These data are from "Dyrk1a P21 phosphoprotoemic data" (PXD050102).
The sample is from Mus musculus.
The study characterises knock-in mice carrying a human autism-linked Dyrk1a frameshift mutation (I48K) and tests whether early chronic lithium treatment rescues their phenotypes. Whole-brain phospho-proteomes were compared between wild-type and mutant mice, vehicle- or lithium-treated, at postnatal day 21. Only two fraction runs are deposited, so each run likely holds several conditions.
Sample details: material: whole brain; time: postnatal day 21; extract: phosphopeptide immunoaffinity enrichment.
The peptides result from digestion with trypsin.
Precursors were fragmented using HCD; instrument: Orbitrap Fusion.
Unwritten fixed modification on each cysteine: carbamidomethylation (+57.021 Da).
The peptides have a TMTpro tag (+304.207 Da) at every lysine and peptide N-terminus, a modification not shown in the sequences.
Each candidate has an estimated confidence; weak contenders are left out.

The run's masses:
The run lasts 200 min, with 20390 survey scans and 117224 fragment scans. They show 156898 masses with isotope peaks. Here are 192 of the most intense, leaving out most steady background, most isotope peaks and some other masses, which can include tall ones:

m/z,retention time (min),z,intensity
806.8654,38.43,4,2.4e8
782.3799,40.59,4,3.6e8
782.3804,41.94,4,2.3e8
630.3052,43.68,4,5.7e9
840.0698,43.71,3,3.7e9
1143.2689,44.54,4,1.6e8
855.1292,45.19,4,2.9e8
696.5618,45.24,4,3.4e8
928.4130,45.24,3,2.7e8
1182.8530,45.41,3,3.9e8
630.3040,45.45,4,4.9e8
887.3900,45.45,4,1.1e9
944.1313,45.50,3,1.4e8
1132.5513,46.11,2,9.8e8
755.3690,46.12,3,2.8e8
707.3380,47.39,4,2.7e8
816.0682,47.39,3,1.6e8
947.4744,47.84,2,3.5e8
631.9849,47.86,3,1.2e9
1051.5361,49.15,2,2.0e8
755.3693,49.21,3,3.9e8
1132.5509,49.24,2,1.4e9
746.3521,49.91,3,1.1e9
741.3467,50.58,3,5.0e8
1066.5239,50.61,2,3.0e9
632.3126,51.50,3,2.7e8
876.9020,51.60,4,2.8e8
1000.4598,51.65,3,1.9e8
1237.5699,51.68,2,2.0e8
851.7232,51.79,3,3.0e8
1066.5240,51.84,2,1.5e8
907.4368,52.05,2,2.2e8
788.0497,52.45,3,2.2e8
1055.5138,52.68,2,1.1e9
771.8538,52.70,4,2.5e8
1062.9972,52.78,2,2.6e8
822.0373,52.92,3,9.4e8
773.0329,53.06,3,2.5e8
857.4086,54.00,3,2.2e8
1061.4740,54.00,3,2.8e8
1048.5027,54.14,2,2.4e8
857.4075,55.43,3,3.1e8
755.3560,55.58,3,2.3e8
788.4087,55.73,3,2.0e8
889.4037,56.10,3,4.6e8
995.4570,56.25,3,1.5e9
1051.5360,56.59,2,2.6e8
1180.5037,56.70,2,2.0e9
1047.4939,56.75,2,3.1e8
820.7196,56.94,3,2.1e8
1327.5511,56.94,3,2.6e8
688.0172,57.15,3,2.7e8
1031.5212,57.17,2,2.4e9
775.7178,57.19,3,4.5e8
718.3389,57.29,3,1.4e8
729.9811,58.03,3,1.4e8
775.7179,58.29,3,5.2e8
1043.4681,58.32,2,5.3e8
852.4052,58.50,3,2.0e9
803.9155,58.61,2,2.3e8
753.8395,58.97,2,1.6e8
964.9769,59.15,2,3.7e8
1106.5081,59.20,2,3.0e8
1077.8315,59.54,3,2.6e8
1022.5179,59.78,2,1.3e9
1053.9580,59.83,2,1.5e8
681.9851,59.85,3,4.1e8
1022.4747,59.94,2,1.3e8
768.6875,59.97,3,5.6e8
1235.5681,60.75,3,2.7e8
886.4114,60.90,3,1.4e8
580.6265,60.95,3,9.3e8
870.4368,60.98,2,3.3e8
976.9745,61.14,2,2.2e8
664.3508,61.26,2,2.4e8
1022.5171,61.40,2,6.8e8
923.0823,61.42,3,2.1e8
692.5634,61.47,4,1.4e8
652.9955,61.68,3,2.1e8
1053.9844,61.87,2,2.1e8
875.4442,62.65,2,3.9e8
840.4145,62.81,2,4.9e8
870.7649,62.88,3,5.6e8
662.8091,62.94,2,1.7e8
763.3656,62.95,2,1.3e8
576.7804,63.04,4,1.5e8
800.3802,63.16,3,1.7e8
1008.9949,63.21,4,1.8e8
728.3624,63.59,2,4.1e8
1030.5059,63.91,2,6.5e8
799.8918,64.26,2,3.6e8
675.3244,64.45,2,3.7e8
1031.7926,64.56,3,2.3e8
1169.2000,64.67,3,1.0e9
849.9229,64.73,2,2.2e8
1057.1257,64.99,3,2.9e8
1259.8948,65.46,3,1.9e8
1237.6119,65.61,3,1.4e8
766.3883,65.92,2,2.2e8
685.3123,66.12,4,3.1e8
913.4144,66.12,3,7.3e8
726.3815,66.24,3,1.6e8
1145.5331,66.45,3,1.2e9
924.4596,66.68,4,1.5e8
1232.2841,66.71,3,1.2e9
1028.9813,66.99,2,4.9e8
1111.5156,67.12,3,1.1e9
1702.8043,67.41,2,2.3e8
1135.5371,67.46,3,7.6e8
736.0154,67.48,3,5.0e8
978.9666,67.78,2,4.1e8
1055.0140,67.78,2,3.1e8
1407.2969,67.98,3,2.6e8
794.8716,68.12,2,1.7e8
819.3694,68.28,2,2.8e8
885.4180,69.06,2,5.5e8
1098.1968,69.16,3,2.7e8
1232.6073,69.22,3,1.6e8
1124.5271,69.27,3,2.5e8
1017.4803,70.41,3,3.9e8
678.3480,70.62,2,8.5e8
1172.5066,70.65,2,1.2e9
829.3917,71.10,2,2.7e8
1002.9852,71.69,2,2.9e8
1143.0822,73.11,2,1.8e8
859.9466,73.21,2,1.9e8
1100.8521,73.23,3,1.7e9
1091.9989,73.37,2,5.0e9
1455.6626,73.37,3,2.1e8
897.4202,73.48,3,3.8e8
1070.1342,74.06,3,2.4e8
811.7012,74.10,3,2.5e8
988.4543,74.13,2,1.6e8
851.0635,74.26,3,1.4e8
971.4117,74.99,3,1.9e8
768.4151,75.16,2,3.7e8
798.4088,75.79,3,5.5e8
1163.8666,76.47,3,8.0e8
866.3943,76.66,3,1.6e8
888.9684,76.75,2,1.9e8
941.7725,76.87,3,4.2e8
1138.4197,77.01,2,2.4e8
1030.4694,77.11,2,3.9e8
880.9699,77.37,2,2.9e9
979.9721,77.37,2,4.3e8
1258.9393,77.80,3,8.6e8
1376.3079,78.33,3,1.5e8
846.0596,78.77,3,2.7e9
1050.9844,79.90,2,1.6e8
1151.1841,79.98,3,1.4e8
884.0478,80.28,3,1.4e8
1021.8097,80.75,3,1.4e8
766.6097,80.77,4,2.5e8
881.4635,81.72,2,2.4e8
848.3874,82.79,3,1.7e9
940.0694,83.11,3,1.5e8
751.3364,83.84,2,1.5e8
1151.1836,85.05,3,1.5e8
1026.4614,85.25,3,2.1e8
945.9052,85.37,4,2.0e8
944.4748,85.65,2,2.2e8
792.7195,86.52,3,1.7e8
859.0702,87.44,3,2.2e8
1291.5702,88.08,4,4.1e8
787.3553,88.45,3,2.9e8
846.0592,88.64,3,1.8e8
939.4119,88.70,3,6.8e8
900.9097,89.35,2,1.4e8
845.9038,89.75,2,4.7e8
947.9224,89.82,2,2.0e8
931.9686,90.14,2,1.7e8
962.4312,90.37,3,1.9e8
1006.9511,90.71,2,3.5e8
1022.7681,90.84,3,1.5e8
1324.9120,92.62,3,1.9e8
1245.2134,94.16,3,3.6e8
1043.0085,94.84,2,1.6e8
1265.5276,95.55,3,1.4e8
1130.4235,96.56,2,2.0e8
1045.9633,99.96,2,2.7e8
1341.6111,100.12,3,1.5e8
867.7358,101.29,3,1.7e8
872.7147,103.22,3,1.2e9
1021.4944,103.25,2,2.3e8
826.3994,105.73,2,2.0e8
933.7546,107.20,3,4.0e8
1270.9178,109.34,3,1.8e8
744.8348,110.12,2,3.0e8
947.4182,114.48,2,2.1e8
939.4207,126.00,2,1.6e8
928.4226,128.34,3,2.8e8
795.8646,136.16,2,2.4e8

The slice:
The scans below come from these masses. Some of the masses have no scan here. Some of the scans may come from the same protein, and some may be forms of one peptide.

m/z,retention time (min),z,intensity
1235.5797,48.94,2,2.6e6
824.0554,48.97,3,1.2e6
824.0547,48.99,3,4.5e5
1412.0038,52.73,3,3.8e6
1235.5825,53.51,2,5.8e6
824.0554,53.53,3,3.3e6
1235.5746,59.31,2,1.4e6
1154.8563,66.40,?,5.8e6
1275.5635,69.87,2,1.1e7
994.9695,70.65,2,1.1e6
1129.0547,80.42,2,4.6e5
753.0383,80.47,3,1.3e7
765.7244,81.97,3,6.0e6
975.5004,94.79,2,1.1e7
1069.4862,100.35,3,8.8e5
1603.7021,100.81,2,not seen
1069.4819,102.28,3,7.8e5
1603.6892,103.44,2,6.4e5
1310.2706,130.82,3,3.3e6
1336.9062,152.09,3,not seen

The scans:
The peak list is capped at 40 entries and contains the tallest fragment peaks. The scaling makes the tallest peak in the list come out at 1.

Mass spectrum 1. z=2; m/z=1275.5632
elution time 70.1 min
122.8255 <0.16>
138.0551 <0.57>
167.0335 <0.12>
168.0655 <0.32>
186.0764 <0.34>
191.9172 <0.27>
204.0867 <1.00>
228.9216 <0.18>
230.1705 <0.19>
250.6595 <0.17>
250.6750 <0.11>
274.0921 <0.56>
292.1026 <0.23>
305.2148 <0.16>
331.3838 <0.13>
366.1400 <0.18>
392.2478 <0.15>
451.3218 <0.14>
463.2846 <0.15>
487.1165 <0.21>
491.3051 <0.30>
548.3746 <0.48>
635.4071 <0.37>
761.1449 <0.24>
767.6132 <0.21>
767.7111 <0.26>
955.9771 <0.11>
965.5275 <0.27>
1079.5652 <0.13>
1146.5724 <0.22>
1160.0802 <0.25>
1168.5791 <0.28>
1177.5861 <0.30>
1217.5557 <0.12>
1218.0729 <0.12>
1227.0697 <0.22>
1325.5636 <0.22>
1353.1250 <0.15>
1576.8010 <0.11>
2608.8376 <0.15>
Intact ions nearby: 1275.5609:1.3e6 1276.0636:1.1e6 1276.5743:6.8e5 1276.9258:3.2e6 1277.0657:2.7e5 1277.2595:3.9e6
Leading candidate: SAS[+79.9663]S[+79.9663]DTSEELNSQDSPK
Estimated confidence: 25%
Other contenders: SASS[+79.9663]DTS[+79.9663]EELNSQDSPK, 20%; SASS[+79.9663]DT[+79.9663]SEELNSQDSPK, 15%; SAS[+79.9663]SDTS[+79.9663]EELNSQDSPK, 10%
Identified fragments for the leading candidate: 305.2148 [whole tag]; 392.2478 [b1]; 451.3218 [y1]; 463.2846 [b2]; 548.3746 [y2]; 635.4071 [y3]; 965.5275 [y6]; 1079.5652 [y7]

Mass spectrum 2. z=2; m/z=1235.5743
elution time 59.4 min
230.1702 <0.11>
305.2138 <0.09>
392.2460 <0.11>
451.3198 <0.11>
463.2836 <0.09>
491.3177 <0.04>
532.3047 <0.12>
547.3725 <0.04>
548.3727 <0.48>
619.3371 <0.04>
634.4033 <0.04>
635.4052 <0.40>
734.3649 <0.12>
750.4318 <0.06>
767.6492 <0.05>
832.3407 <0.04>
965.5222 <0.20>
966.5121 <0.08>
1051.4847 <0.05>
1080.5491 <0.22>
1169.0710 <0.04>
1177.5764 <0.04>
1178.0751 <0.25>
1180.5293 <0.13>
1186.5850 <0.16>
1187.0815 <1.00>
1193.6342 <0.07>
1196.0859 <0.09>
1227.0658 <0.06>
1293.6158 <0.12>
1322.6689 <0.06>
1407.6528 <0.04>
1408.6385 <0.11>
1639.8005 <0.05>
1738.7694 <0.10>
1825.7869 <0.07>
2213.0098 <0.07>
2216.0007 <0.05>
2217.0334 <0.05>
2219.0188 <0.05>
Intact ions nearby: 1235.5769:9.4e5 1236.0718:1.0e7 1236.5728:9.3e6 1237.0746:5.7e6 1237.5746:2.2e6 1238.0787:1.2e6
Leading candidate: SAS[+79.9663]SDTSEELNSQDSPK
Estimated confidence: 90%
Other contenders: SASS[+79.9663]DTSEELNSQDSPK, 10%
Identified fragments for the leading candidate: 305.2138 [whole tag]; 392.2460 [b1]; 451.3198 [y1]; 463.2836 [b2]; 532.3047 [b3-H3PO4]; 548.3727 [y2]; 619.3371 [b4-H3PO4]; 635.4052 [y3]; 734.3649 [b5-H3PO4]; 750.4318 [y4]; 832.3407 [b5]; 965.5222 [y6]; 1051.4847 [b8-H3PO4]; 1180.5293 [b9-H3PO4]; 1186.5850 [prec-H3PO4²⁺]; 1227.0658 [prec-NH3²⁺]; 1293.6158 [b10-H3PO4]; 1407.6528 [b11-H3PO4]

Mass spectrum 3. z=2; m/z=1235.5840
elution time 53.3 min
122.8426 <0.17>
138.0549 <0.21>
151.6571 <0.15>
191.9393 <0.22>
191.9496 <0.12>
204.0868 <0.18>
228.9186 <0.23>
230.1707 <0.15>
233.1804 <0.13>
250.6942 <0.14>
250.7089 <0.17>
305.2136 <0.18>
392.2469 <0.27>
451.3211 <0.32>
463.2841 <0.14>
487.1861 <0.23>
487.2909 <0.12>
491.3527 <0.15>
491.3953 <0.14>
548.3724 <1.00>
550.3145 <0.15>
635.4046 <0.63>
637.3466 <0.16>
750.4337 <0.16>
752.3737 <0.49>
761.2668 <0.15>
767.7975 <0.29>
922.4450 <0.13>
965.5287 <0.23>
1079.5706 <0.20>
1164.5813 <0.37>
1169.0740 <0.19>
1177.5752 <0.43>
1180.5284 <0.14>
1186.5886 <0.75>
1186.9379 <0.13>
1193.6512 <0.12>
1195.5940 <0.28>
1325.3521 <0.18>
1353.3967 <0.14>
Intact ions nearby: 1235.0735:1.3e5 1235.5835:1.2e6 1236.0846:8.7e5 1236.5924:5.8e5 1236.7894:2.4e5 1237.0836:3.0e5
Same precursor as scan 2, but 6 min earlier. A modification may sit on another residue here, which would move the fragments between the two sites. Shared peaks include scan 2's b1, b2, y1, y2, y3, y4 and y6.
Leading candidate: SASSDTS[+79.9663]EELNSQDSPK
Estimated confidence: 60%
Other contenders: SASSDT[+79.9663]SEELNSQDSPK, 35%
Identified fragments for the leading candidate: 305.2136 [whole tag]; 392.2469 [b1]; 451.3211 [y1]; 463.2841 [b2]; 548.3724 [y2]; 550.3145 [b3]; 635.4046 [y3]; 637.3466 [b4]; 750.4337 [y4]; 752.3737 [b5]; 922.4450 [b7-H3PO4]; 965.5287 [y6]; 1079.5706 [y7]; 1180.5284 [b9-H3PO4]; 1186.5886 [prec-H3PO4²⁺]

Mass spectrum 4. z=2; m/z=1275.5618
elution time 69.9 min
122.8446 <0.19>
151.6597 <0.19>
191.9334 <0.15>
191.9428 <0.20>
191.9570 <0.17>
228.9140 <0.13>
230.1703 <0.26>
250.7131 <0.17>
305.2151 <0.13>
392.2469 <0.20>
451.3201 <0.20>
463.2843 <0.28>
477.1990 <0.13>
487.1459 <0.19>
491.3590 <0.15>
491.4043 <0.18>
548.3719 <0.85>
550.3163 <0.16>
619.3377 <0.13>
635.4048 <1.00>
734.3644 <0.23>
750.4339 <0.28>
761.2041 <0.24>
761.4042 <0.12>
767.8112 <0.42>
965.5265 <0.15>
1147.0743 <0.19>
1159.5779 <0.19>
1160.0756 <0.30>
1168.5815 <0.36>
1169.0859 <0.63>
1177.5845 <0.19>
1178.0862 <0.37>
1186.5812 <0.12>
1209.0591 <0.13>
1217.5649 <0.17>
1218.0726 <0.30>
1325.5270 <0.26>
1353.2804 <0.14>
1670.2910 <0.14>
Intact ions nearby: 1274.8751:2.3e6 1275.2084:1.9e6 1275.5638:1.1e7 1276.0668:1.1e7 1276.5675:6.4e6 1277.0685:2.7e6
Leading candidate: SASS[+79.9663]DTS[+79.9663]EELNSQDSPK
Estimated confidence: 50%
Other contenders: SASS[+79.9663]DT[+79.9663]SEELNSQDSPK, 35%; SASSDT[+79.9663]S[+79.9663]EELNSQDSPK, 5%
Identified fragments for the leading candidate: 305.2151 [whole tag]; 392.2469 [b1]; 451.3201 [y1]; 463.2843 [b2]; 548.3719 [y2]; 550.3163 [b3]; 619.3377 [b4-H3PO4]; 635.4048 [y3]; 734.3644 [b5-H3PO4]; 750.4339 [y4]; 965.5265 [y6]

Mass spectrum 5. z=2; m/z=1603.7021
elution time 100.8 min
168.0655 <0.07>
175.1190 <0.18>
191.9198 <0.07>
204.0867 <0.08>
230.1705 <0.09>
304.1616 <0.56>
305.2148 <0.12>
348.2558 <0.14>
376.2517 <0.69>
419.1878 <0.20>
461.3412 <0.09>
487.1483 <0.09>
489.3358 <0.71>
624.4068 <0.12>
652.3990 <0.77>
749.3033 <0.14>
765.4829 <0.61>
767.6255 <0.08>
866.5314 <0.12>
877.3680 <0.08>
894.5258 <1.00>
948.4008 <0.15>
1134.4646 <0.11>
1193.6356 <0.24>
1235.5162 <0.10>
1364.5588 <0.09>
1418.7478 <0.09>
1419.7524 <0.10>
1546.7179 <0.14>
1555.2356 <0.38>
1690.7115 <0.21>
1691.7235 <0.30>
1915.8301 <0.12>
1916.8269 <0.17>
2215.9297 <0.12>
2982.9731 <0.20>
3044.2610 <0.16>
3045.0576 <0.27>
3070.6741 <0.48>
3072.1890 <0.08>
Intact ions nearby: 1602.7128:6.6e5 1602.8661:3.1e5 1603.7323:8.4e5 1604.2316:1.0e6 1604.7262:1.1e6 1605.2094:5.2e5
Leading candidate: ALYLEPSDGVS[+79.9663]PTQETGEAQSQDDER
Estimated confidence: 90%
Identified fragments: 175.1190 [y1]; 304.1616 [y2]; 305.2148 [whole tag]; 348.2558 [a1]; 376.2517 [b1]; 419.1878 [y3]; 461.3412 [a2]; 489.3358 [b2]; 624.4068 [a3]; 652.3990 [b3]; 749.3033 [y6]; 765.4829 [b4]; 866.5314 [a5]; 877.3680 [y7]; 894.5258 [b5]; 948.4008 [y8]; 1134.4646 [y10]; 1193.6356 [b8]; 1235.5162 [y11]; 1364.5588 [y12]; 1418.7478 [b11-H3PO4]; 1419.7524 [b11-H3PO4+i]; 1690.7115 [y15]; 1691.7235 [y15+i]; 1915.8301 [y18-H3PO4]; 1916.8269 [y18-H3PO4+i]

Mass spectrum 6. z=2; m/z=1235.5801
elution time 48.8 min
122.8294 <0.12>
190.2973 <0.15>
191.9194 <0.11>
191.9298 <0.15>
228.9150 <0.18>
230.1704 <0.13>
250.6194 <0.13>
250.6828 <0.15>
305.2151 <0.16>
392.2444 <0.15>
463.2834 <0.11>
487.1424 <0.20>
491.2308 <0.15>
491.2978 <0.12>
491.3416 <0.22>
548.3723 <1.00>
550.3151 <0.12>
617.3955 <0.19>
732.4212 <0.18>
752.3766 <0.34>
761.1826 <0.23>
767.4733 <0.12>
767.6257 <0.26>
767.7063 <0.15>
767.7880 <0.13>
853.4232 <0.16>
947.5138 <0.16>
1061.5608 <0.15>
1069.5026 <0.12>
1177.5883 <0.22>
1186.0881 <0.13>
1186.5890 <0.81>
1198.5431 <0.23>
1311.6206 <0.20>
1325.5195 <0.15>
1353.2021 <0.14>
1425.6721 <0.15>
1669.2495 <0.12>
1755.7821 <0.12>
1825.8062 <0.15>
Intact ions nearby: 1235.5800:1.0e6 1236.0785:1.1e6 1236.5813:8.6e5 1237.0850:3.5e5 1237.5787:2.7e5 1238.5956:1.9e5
Same precursor as scan 2, but 11 min earlier. A modification may sit on another residue here, which would move the fragments between the two sites. The peaks in common include that scan's b1, b2 and y2.
Leading candidate: SASSDTSEELNSQDS[+79.9663]PK
Estimated confidence: 99%
Identified fragments: 305.2151 [whole tag]; 392.2444 [b1]; 463.2834 [b2]; 548.3723 [y2]; 550.3151 [b3]; 617.3955 [y3-H3PO4]; 732.4212 [y4-H3PO4]; 752.3766 [b5]; 853.4232 [b6]; 947.5138 [y6-H3PO4]; 1061.5608 [y7-H3PO4]; 1069.5026 [b8]; 1186.5890 [prec-H3PO4²⁺]; 1198.5431 [b9]; 1311.6206 [b10]; 1425.6721 [b11]; 1755.7821 [b14]

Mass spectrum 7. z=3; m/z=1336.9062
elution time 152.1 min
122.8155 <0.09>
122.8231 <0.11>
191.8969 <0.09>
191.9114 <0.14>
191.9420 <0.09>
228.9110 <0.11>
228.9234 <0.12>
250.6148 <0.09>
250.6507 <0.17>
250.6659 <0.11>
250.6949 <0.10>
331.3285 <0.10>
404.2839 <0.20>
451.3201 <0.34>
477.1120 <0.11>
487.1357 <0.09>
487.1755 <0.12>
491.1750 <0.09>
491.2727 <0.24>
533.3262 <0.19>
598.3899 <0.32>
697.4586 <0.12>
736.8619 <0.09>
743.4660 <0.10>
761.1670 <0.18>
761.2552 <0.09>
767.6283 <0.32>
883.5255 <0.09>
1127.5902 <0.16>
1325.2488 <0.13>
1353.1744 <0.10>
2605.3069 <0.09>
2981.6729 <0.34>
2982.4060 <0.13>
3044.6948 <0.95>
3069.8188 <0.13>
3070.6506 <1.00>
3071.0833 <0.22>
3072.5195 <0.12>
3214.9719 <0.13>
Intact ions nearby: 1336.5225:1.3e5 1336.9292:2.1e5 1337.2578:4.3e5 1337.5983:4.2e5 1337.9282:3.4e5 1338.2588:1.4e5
Leading candidate: VEPIS[+79.9663]EGESEEVEVTDIS[+79.9663]DEDEEDGEVFK
Estimated confidence: 45%
Other contenders: VEPIS[+79.9663]EGESEEVEVT[+79.9663]DISDEDEEDGEVFK, 20%; VEPISEGES[+79.9663]EEVEVTDIS[+79.9663]DEDEEDGEVFK, 10%; VEPISEGES[+79.9663]EEVEVT[+79.9663]DISDEDEEDGEVFK, 5%
Identified fragments for the leading candidate: 404.2839 [b1]; 451.3201 [y1]; 533.3262 [b2]; 598.3899 [y2]; 697.4586 [y3]; 743.4660 [b4]; 883.5255 [y5]; 1127.5902 [y7]

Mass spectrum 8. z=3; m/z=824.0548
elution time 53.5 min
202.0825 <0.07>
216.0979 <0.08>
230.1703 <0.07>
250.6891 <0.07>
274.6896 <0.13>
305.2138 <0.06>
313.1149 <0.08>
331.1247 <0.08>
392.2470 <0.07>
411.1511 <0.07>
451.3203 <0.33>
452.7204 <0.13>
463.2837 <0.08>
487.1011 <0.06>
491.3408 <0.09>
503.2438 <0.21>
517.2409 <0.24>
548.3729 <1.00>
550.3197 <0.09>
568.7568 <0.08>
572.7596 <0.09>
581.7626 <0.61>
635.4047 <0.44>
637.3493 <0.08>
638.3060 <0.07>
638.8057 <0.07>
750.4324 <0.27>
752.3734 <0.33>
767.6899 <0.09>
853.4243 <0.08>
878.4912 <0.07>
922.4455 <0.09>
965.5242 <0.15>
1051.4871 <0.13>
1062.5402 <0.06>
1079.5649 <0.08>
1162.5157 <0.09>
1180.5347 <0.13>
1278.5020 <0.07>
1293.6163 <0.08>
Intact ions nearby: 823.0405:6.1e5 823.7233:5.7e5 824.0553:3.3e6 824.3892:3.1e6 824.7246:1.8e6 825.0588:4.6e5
Same neutral mass as scan 6, in a different charge state, but 5 min later. A modification may sit on another residue here, which would move the fragments between the two sites. Shared peaks include scan 6's b1, b2, b3, b5, b6 and y2.
Leading candidate: SASSDTS[+79.9663]EELNSQDSPK
Estimated confidence: 95%
Identified fragments: 202.0825 [NS internal]; 216.0979 [SQ internal]; 274.6896 [y2²⁺]; 305.2138 [whole tag]; 313.1149 [SQD-H2O internal]; 331.1247 [SQD internal]; 392.2470 [b1]; 451.3203 [y1]; 463.2837 [b2]; 548.3729 [y2]; 550.3197 [b3]; 635.4047 [y3]; 637.3493 [b4]; 750.4324 [y4]; 752.3734 [b5]; 853.4243 [b6]; 878.4912 [y5]; 922.4455 [b7-H3PO4]; 965.5242 [y6]; 1051.4871 [b8-H3PO4]; 1062.5402 [y7-NH3]; 1079.5649 [y7]; 1180.5347 [b9-H3PO4]; 1278.5020 [b9]; 1293.6163 [b10-H3PO4]

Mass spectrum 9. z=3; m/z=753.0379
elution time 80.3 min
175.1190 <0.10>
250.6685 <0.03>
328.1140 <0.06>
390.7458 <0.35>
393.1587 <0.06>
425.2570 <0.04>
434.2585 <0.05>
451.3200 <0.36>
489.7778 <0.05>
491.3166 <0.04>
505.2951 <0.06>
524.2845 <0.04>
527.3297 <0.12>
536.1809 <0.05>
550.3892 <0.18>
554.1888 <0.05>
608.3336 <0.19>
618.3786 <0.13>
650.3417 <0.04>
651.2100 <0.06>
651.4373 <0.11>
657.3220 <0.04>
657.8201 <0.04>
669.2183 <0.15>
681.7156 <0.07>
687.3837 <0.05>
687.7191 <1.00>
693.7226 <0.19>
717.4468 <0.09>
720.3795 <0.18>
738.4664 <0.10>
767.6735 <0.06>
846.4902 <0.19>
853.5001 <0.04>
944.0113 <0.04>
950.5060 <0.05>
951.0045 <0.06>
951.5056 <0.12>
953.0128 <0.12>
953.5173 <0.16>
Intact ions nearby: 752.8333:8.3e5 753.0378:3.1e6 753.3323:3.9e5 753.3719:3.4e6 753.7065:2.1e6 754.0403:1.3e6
Leading candidate: EALVEPAS[+79.9663]ES[+79.9663]PRPALAR
Estimated confidence: 99%
Identified fragments: 175.1190 [y1]; 390.7458 [y7²⁺]; 425.2570 [y8-H3PO4²⁺]; 434.2585 [b1]; 489.7778 [y9-H3PO4²⁺]; 505.2951 [b2]; 527.3297 [y5]; 618.3786 [b3]; 657.3220 [y12-H3PO4²⁺]; 657.8201 [y12-H3PO4²⁺+i]; 717.4468 [b4]; 720.3795 [prec-H3PO4³⁺]; 846.4902 [b5]

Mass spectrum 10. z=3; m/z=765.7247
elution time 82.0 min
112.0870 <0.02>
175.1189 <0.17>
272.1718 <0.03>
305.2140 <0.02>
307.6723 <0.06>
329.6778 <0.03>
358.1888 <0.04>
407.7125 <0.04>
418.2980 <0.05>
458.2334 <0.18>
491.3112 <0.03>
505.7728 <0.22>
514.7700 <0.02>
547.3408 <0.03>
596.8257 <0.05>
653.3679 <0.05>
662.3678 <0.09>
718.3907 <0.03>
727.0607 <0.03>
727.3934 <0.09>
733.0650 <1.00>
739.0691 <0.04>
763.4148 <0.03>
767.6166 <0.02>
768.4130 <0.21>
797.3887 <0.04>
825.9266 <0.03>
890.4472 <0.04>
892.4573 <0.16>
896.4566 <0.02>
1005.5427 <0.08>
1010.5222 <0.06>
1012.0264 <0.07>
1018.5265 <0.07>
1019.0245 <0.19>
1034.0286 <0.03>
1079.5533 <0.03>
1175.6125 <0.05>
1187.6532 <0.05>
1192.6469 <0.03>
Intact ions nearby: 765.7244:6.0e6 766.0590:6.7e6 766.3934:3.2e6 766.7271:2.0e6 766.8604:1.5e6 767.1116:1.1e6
Leading candidate: IEDTEIIS[+79.9663]PVAERPGER
Estimated confidence: 99%
Identified fragments: 112.0870 [immonium R-NH3]; 175.1189 [y1]; 305.2140 [whole tag]; 307.6723 [y5²⁺]; 407.7125 [y7²⁺]; 418.2980 [b1]; 458.2334 [y4]; 505.7728 [y9²⁺]; 547.3408 [b2]; 596.8257 [y11-H3PO4²⁺]; 653.3679 [y12-H3PO4²⁺]; 662.3678 [b3]; 733.0650 [prec-H3PO4³⁺]; 763.4148 [b4]; 768.4130 [y14-H3PO4²⁺]; 797.3887 [y7-NH3]; 825.9266 [y15-H3PO4²⁺]; 890.4472 [y16-H3PO4²⁺]; 892.4573 [b5]; 896.4566 [y8-NH3]; 1005.5427 [b6]; 1079.5533 [y10-H3PO4]; 1187.6532 [b8-H3PO4]; 1192.6469 [y11-H3PO4]

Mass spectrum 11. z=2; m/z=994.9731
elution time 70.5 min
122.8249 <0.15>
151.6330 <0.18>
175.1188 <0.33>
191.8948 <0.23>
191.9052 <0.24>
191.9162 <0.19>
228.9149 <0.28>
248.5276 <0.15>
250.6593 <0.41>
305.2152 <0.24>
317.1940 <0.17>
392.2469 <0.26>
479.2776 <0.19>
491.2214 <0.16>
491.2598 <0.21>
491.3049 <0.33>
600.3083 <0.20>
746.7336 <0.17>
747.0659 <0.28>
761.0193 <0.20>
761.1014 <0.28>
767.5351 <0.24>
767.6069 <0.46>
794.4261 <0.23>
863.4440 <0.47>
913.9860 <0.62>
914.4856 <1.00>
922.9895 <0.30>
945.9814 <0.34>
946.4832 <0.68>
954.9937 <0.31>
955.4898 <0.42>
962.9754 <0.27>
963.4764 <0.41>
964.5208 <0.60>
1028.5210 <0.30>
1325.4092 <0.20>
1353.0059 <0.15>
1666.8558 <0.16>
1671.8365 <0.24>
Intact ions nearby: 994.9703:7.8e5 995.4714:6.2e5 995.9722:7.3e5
Leading candidate: SSLSDS[+79.9663]PLM[+15.9949]AGPEAAR
Estimated confidence: 90%
Identified fragments: 175.1188 [y1]; 305.2152 [whole tag]; 317.1940 [y3]; 392.2469 [b1]; 479.2776 [b2]; 600.3083 [y6]; 794.4261 [b5]; 863.4440 [b6-H3PO4]; 945.9814 [prec-H3PO4²⁺]; 946.4832 [prec-H3PO4²⁺+i]; 962.9754 [prec-CH4SO²⁺]; 963.4764 [prec-CH4SO²⁺+i]; 964.5208 [y10-CH4SO]; 1028.5210 [y10]

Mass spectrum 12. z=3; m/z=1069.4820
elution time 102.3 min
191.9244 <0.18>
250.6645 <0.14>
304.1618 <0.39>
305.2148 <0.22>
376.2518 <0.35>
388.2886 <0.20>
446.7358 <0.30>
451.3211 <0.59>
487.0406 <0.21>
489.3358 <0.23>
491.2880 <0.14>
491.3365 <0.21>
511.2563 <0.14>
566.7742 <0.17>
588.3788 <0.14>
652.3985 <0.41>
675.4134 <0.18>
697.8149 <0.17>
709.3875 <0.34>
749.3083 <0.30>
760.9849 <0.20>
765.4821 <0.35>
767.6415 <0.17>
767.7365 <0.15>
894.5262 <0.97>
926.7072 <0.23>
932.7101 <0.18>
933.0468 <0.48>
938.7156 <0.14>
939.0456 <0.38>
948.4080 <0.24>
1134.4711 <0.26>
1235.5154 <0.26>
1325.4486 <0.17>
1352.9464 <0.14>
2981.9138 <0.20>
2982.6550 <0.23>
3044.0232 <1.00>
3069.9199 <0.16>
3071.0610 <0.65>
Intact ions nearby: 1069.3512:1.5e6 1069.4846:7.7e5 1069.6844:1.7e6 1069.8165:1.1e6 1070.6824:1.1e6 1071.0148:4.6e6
Leading candidate: ALYLEPS[+79.9663]DGVSPTQETGEAQSQDDER
Estimated confidence: 50%
Other contenders: ALYLEPSDGVS[+79.9663]PTQETGEAQSQDDER, 35%
Identified fragments for the leading candidate: 304.1618 [y2]; 305.2148 [whole tag]; 376.2518 [b1]; 489.3358 [b2]; 652.3985 [b3]; 749.3083 [y6]; 765.4821 [b4]; 894.5262 [b5]; 948.4080 [y8]; 1134.4711 [y10]; 1235.5154 [y11]

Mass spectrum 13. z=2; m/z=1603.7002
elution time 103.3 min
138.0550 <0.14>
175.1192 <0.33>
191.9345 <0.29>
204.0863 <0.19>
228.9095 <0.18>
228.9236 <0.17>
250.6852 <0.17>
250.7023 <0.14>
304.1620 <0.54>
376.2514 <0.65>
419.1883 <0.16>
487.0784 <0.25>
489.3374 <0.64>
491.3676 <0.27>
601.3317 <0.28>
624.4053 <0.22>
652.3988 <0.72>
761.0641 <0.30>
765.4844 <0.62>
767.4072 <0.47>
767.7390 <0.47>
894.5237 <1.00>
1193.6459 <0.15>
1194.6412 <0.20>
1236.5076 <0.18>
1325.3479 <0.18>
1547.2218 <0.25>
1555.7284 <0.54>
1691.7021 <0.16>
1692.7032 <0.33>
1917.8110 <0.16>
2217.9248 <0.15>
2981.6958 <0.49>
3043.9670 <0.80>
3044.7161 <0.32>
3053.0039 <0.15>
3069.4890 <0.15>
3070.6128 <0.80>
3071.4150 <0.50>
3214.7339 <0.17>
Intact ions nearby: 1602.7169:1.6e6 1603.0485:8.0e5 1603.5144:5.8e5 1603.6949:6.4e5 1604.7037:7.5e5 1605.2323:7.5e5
Same precursor as scan 5, but 2 min later. The peaks in common include scan 5's b2, b3, b4, b5, b8, y1, y2 and y3.
Leading candidate: ALYLEPSDGVS[+79.9663]PTQETGEAQSQDDER
Estimated confidence: 50%
Other contenders: ALYLEPSDGVSPTQETGEAQS[+79.9663]QDDER, 20%; ALYLEPSDGVSPTQET[+79.9663]GEAQSQDDER, 5%
Identified fragments for the leading candidate: 175.1192 [y1]; 304.1620 [y2]; 376.2514 [b1]; 419.1883 [y3]; 489.3374 [b2]; 624.4053 [a3]; 652.3988 [b3]; 765.4844 [b4]; 894.5237 [b5]; 1193.6459 [b8]; 1194.6412 [b8+i]

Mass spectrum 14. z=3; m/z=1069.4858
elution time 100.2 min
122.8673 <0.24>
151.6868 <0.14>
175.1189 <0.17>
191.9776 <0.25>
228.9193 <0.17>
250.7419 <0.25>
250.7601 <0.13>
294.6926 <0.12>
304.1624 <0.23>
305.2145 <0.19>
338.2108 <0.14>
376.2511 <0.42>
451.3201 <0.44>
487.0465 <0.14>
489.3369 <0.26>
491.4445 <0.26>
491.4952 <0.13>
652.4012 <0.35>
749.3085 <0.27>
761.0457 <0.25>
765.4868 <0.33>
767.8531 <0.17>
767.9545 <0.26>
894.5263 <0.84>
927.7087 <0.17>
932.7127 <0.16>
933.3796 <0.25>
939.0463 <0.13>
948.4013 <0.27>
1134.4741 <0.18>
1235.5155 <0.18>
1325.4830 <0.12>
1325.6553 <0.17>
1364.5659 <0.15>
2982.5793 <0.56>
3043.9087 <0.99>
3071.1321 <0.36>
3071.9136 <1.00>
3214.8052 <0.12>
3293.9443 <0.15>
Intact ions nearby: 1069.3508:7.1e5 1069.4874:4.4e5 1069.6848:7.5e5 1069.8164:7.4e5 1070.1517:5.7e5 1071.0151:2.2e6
Same neutral mass as scan 5, at another charge. A modification may sit on another residue here, which would move the fragments between the two sites. Recurring here: that scan's b5, y1, y2, y6, y8, y10, y11 and y12.
Leading candidate: ALYLEPS[+79.9663]DGVSPTQETGEAQSQDDER
Estimated confidence: 50%
Other contenders: ALYLEPSDGVS[+79.9663]PTQETGEAQSQDDER, 35%
Identified fragments for the leading candidate: 175.1189 [y1]; 304.1624 [y2]; 305.2145 [whole tag]; 376.2511 [b1]; 489.3369 [b2]; 652.4012 [b3]; 749.3085 [y6]; 765.4868 [b4]; 894.5263 [b5]; 948.4013 [y8]; 1134.4741 [y10]; 1235.5155 [y11]; 1364.5659 [y12]

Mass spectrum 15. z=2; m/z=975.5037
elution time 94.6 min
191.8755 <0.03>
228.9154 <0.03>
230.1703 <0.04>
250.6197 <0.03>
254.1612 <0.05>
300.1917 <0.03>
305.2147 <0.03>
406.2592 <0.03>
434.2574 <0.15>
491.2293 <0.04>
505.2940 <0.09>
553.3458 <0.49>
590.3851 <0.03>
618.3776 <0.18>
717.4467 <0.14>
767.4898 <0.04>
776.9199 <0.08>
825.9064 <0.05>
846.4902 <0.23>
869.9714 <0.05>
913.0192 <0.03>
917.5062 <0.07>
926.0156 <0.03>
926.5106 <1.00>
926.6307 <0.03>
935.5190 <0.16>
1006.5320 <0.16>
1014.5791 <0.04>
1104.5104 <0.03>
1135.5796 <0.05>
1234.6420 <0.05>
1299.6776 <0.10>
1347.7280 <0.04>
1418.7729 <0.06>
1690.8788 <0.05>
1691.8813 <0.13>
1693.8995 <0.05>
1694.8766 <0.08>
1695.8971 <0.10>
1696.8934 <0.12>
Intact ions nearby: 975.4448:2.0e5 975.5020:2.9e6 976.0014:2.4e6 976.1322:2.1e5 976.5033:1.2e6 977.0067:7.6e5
Compared with scan 9, the neutral mass is about 307.10 Da lighter. The peaks in common include that scan's b1, b2, b3, b4 and b5.
Leading candidate: EALVEPASES[+79.9663]PRPAL
Estimated confidence: 95%
Identified fragments: 254.1612 [PR internal]; 300.1917 [y3]; 305.2147 [whole tag]; 406.2592 [a1]; 434.2574 [b1]; 505.2940 [b2]; 553.3458 [y5]; 590.3851 [a3]; 618.3776 [b3]; 717.4467 [b4]; 776.9199 [b12-H3PO4²⁺]; 825.9064 [b12²⁺]; 846.4902 [b5]; 926.5106 [prec-H3PO4²⁺]; 1006.5320 [y10-H3PO4]; 1014.5791 [b7]; 1104.5104 [y10]; 1135.5796 [y11-H3PO4]; 1234.6420 [y12-H3PO4]; 1299.6776 [b10-H3PO4]; 1347.7280 [y13-H3PO4]; 1418.7729 [y14-H3PO4]

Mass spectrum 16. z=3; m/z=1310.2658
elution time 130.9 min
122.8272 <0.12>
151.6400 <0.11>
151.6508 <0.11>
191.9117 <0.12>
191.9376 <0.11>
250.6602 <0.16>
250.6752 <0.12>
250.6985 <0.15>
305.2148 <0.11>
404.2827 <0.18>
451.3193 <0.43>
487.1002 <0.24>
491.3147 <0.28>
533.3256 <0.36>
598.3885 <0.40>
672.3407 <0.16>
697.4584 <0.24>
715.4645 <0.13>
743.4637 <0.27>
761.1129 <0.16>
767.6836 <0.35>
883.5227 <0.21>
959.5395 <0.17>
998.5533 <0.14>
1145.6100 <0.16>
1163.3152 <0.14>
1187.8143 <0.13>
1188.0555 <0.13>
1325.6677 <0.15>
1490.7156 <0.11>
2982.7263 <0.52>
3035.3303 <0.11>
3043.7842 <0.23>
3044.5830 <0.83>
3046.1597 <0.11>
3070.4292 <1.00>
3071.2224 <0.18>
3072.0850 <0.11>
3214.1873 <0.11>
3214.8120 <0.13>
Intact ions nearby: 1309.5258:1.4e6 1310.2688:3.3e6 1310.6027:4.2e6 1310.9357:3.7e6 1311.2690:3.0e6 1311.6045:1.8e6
Leading candidate: VEPISEGESEEVEVTDIS[+79.9663]DEDEEDGEVFK
Estimated confidence: 50%
Other contenders: VEPISEGESEEVEVT[+79.9663]DISDEDEEDGEVFK, 25%; VEPISEGES[+79.9663]EEVEVTDISDEDEEDGEVFK, 10%
Identified fragments for the leading candidate: 305.2148 [whole tag]; 404.2827 [b1]; 451.3193 [y1]; 533.3256 [b2]; 598.3885 [y2]; 697.4584 [y3]; 715.4645 [a4]; 743.4637 [b4]; 883.5227 [y5]; 959.5395 [b6]; 998.5533 [y6]; 1145.6100 [b8]; 1490.7156 [b11]

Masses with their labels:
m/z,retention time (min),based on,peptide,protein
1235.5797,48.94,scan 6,SASSDTSEELNSQDS[+79.9663]PK,Nherf1
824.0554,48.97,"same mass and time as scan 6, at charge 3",SASSDTSEELNSQDS[+79.9663]PK,Nherf1
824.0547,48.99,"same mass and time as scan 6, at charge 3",SASSDTSEELNSQDS[+79.9663]PK,Nherf1
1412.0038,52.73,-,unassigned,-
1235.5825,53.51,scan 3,SASSDTS[+79.9663]EELNSQDSPK (site uncertain),Nherf1
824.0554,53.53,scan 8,SASSDTS[+79.9663]EELNSQDSPK,Nherf1
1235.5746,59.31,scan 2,SAS[+79.9663]SDTSEELNSQDSPK (site uncertain),Nherf1
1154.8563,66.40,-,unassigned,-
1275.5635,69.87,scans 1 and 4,SASS[+79.9663]DTS[+79.9663]EELNSQDSPK (site uncertain),Nherf1
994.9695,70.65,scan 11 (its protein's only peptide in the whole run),SSLSDS[+79.9663]PLM[+15.9949]AGPEAAR,Ccnc (rests on one peptide)
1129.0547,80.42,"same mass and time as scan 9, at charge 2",EALVEPAS[+79.9663]ES[+79.9663]PRPALAR,Nherf1
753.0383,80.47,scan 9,EALVEPAS[+79.9663]ES[+79.9663]PRPALAR,Nherf1
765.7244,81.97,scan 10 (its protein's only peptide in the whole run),IEDTEIIS[+79.9663]PVAERPGER,Lifr (rests on one peptide)
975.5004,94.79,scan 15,EALVEPASES[+79.9663]PRPAL,Nherf1
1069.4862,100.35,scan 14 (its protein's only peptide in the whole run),ALYLEPS[+79.9663]DGVSPTQETGEAQSQDDER (site uncertain),Sbf1 (rests on one peptide)
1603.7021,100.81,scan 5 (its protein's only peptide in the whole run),ALYLEPSDGVS[+79.9663]PTQETGEAQSQDDER,Sbf1 (rests on one peptide)
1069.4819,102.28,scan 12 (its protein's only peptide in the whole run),ALYLEPS[+79.9663]DGVSPTQETGEAQSQDDER (site uncertain),Sbf1 (rests on one peptide)
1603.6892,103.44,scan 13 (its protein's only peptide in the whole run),ALYLEPSDGVS[+79.9663]PTQETGEAQSQDDER (uncertain),"Sbf1, if the peptide is right (rests on one peptide)"
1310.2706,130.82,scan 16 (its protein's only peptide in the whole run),VEPISEGESEEVEVTDIS[+79.9663]DEDEEDGEVFK (site uncertain),Erf (rests on one peptide)
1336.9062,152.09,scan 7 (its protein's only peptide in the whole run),VEPIS[+79.9663]EGESEEVEVTDIS[+79.9663]DEDEEDGEVFK (site uncertain),Erf (rests on one peptide)

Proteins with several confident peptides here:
- Scans 2, 3, 4, 6, 8, 9 and 15: 3 peptides of Na(+)/H(+) exchange regulatory cofactor NHE-RF1 (Nherf1, P70441). These scans cover residues 266-299 of its 355 residues. Scan 1 may belong here too.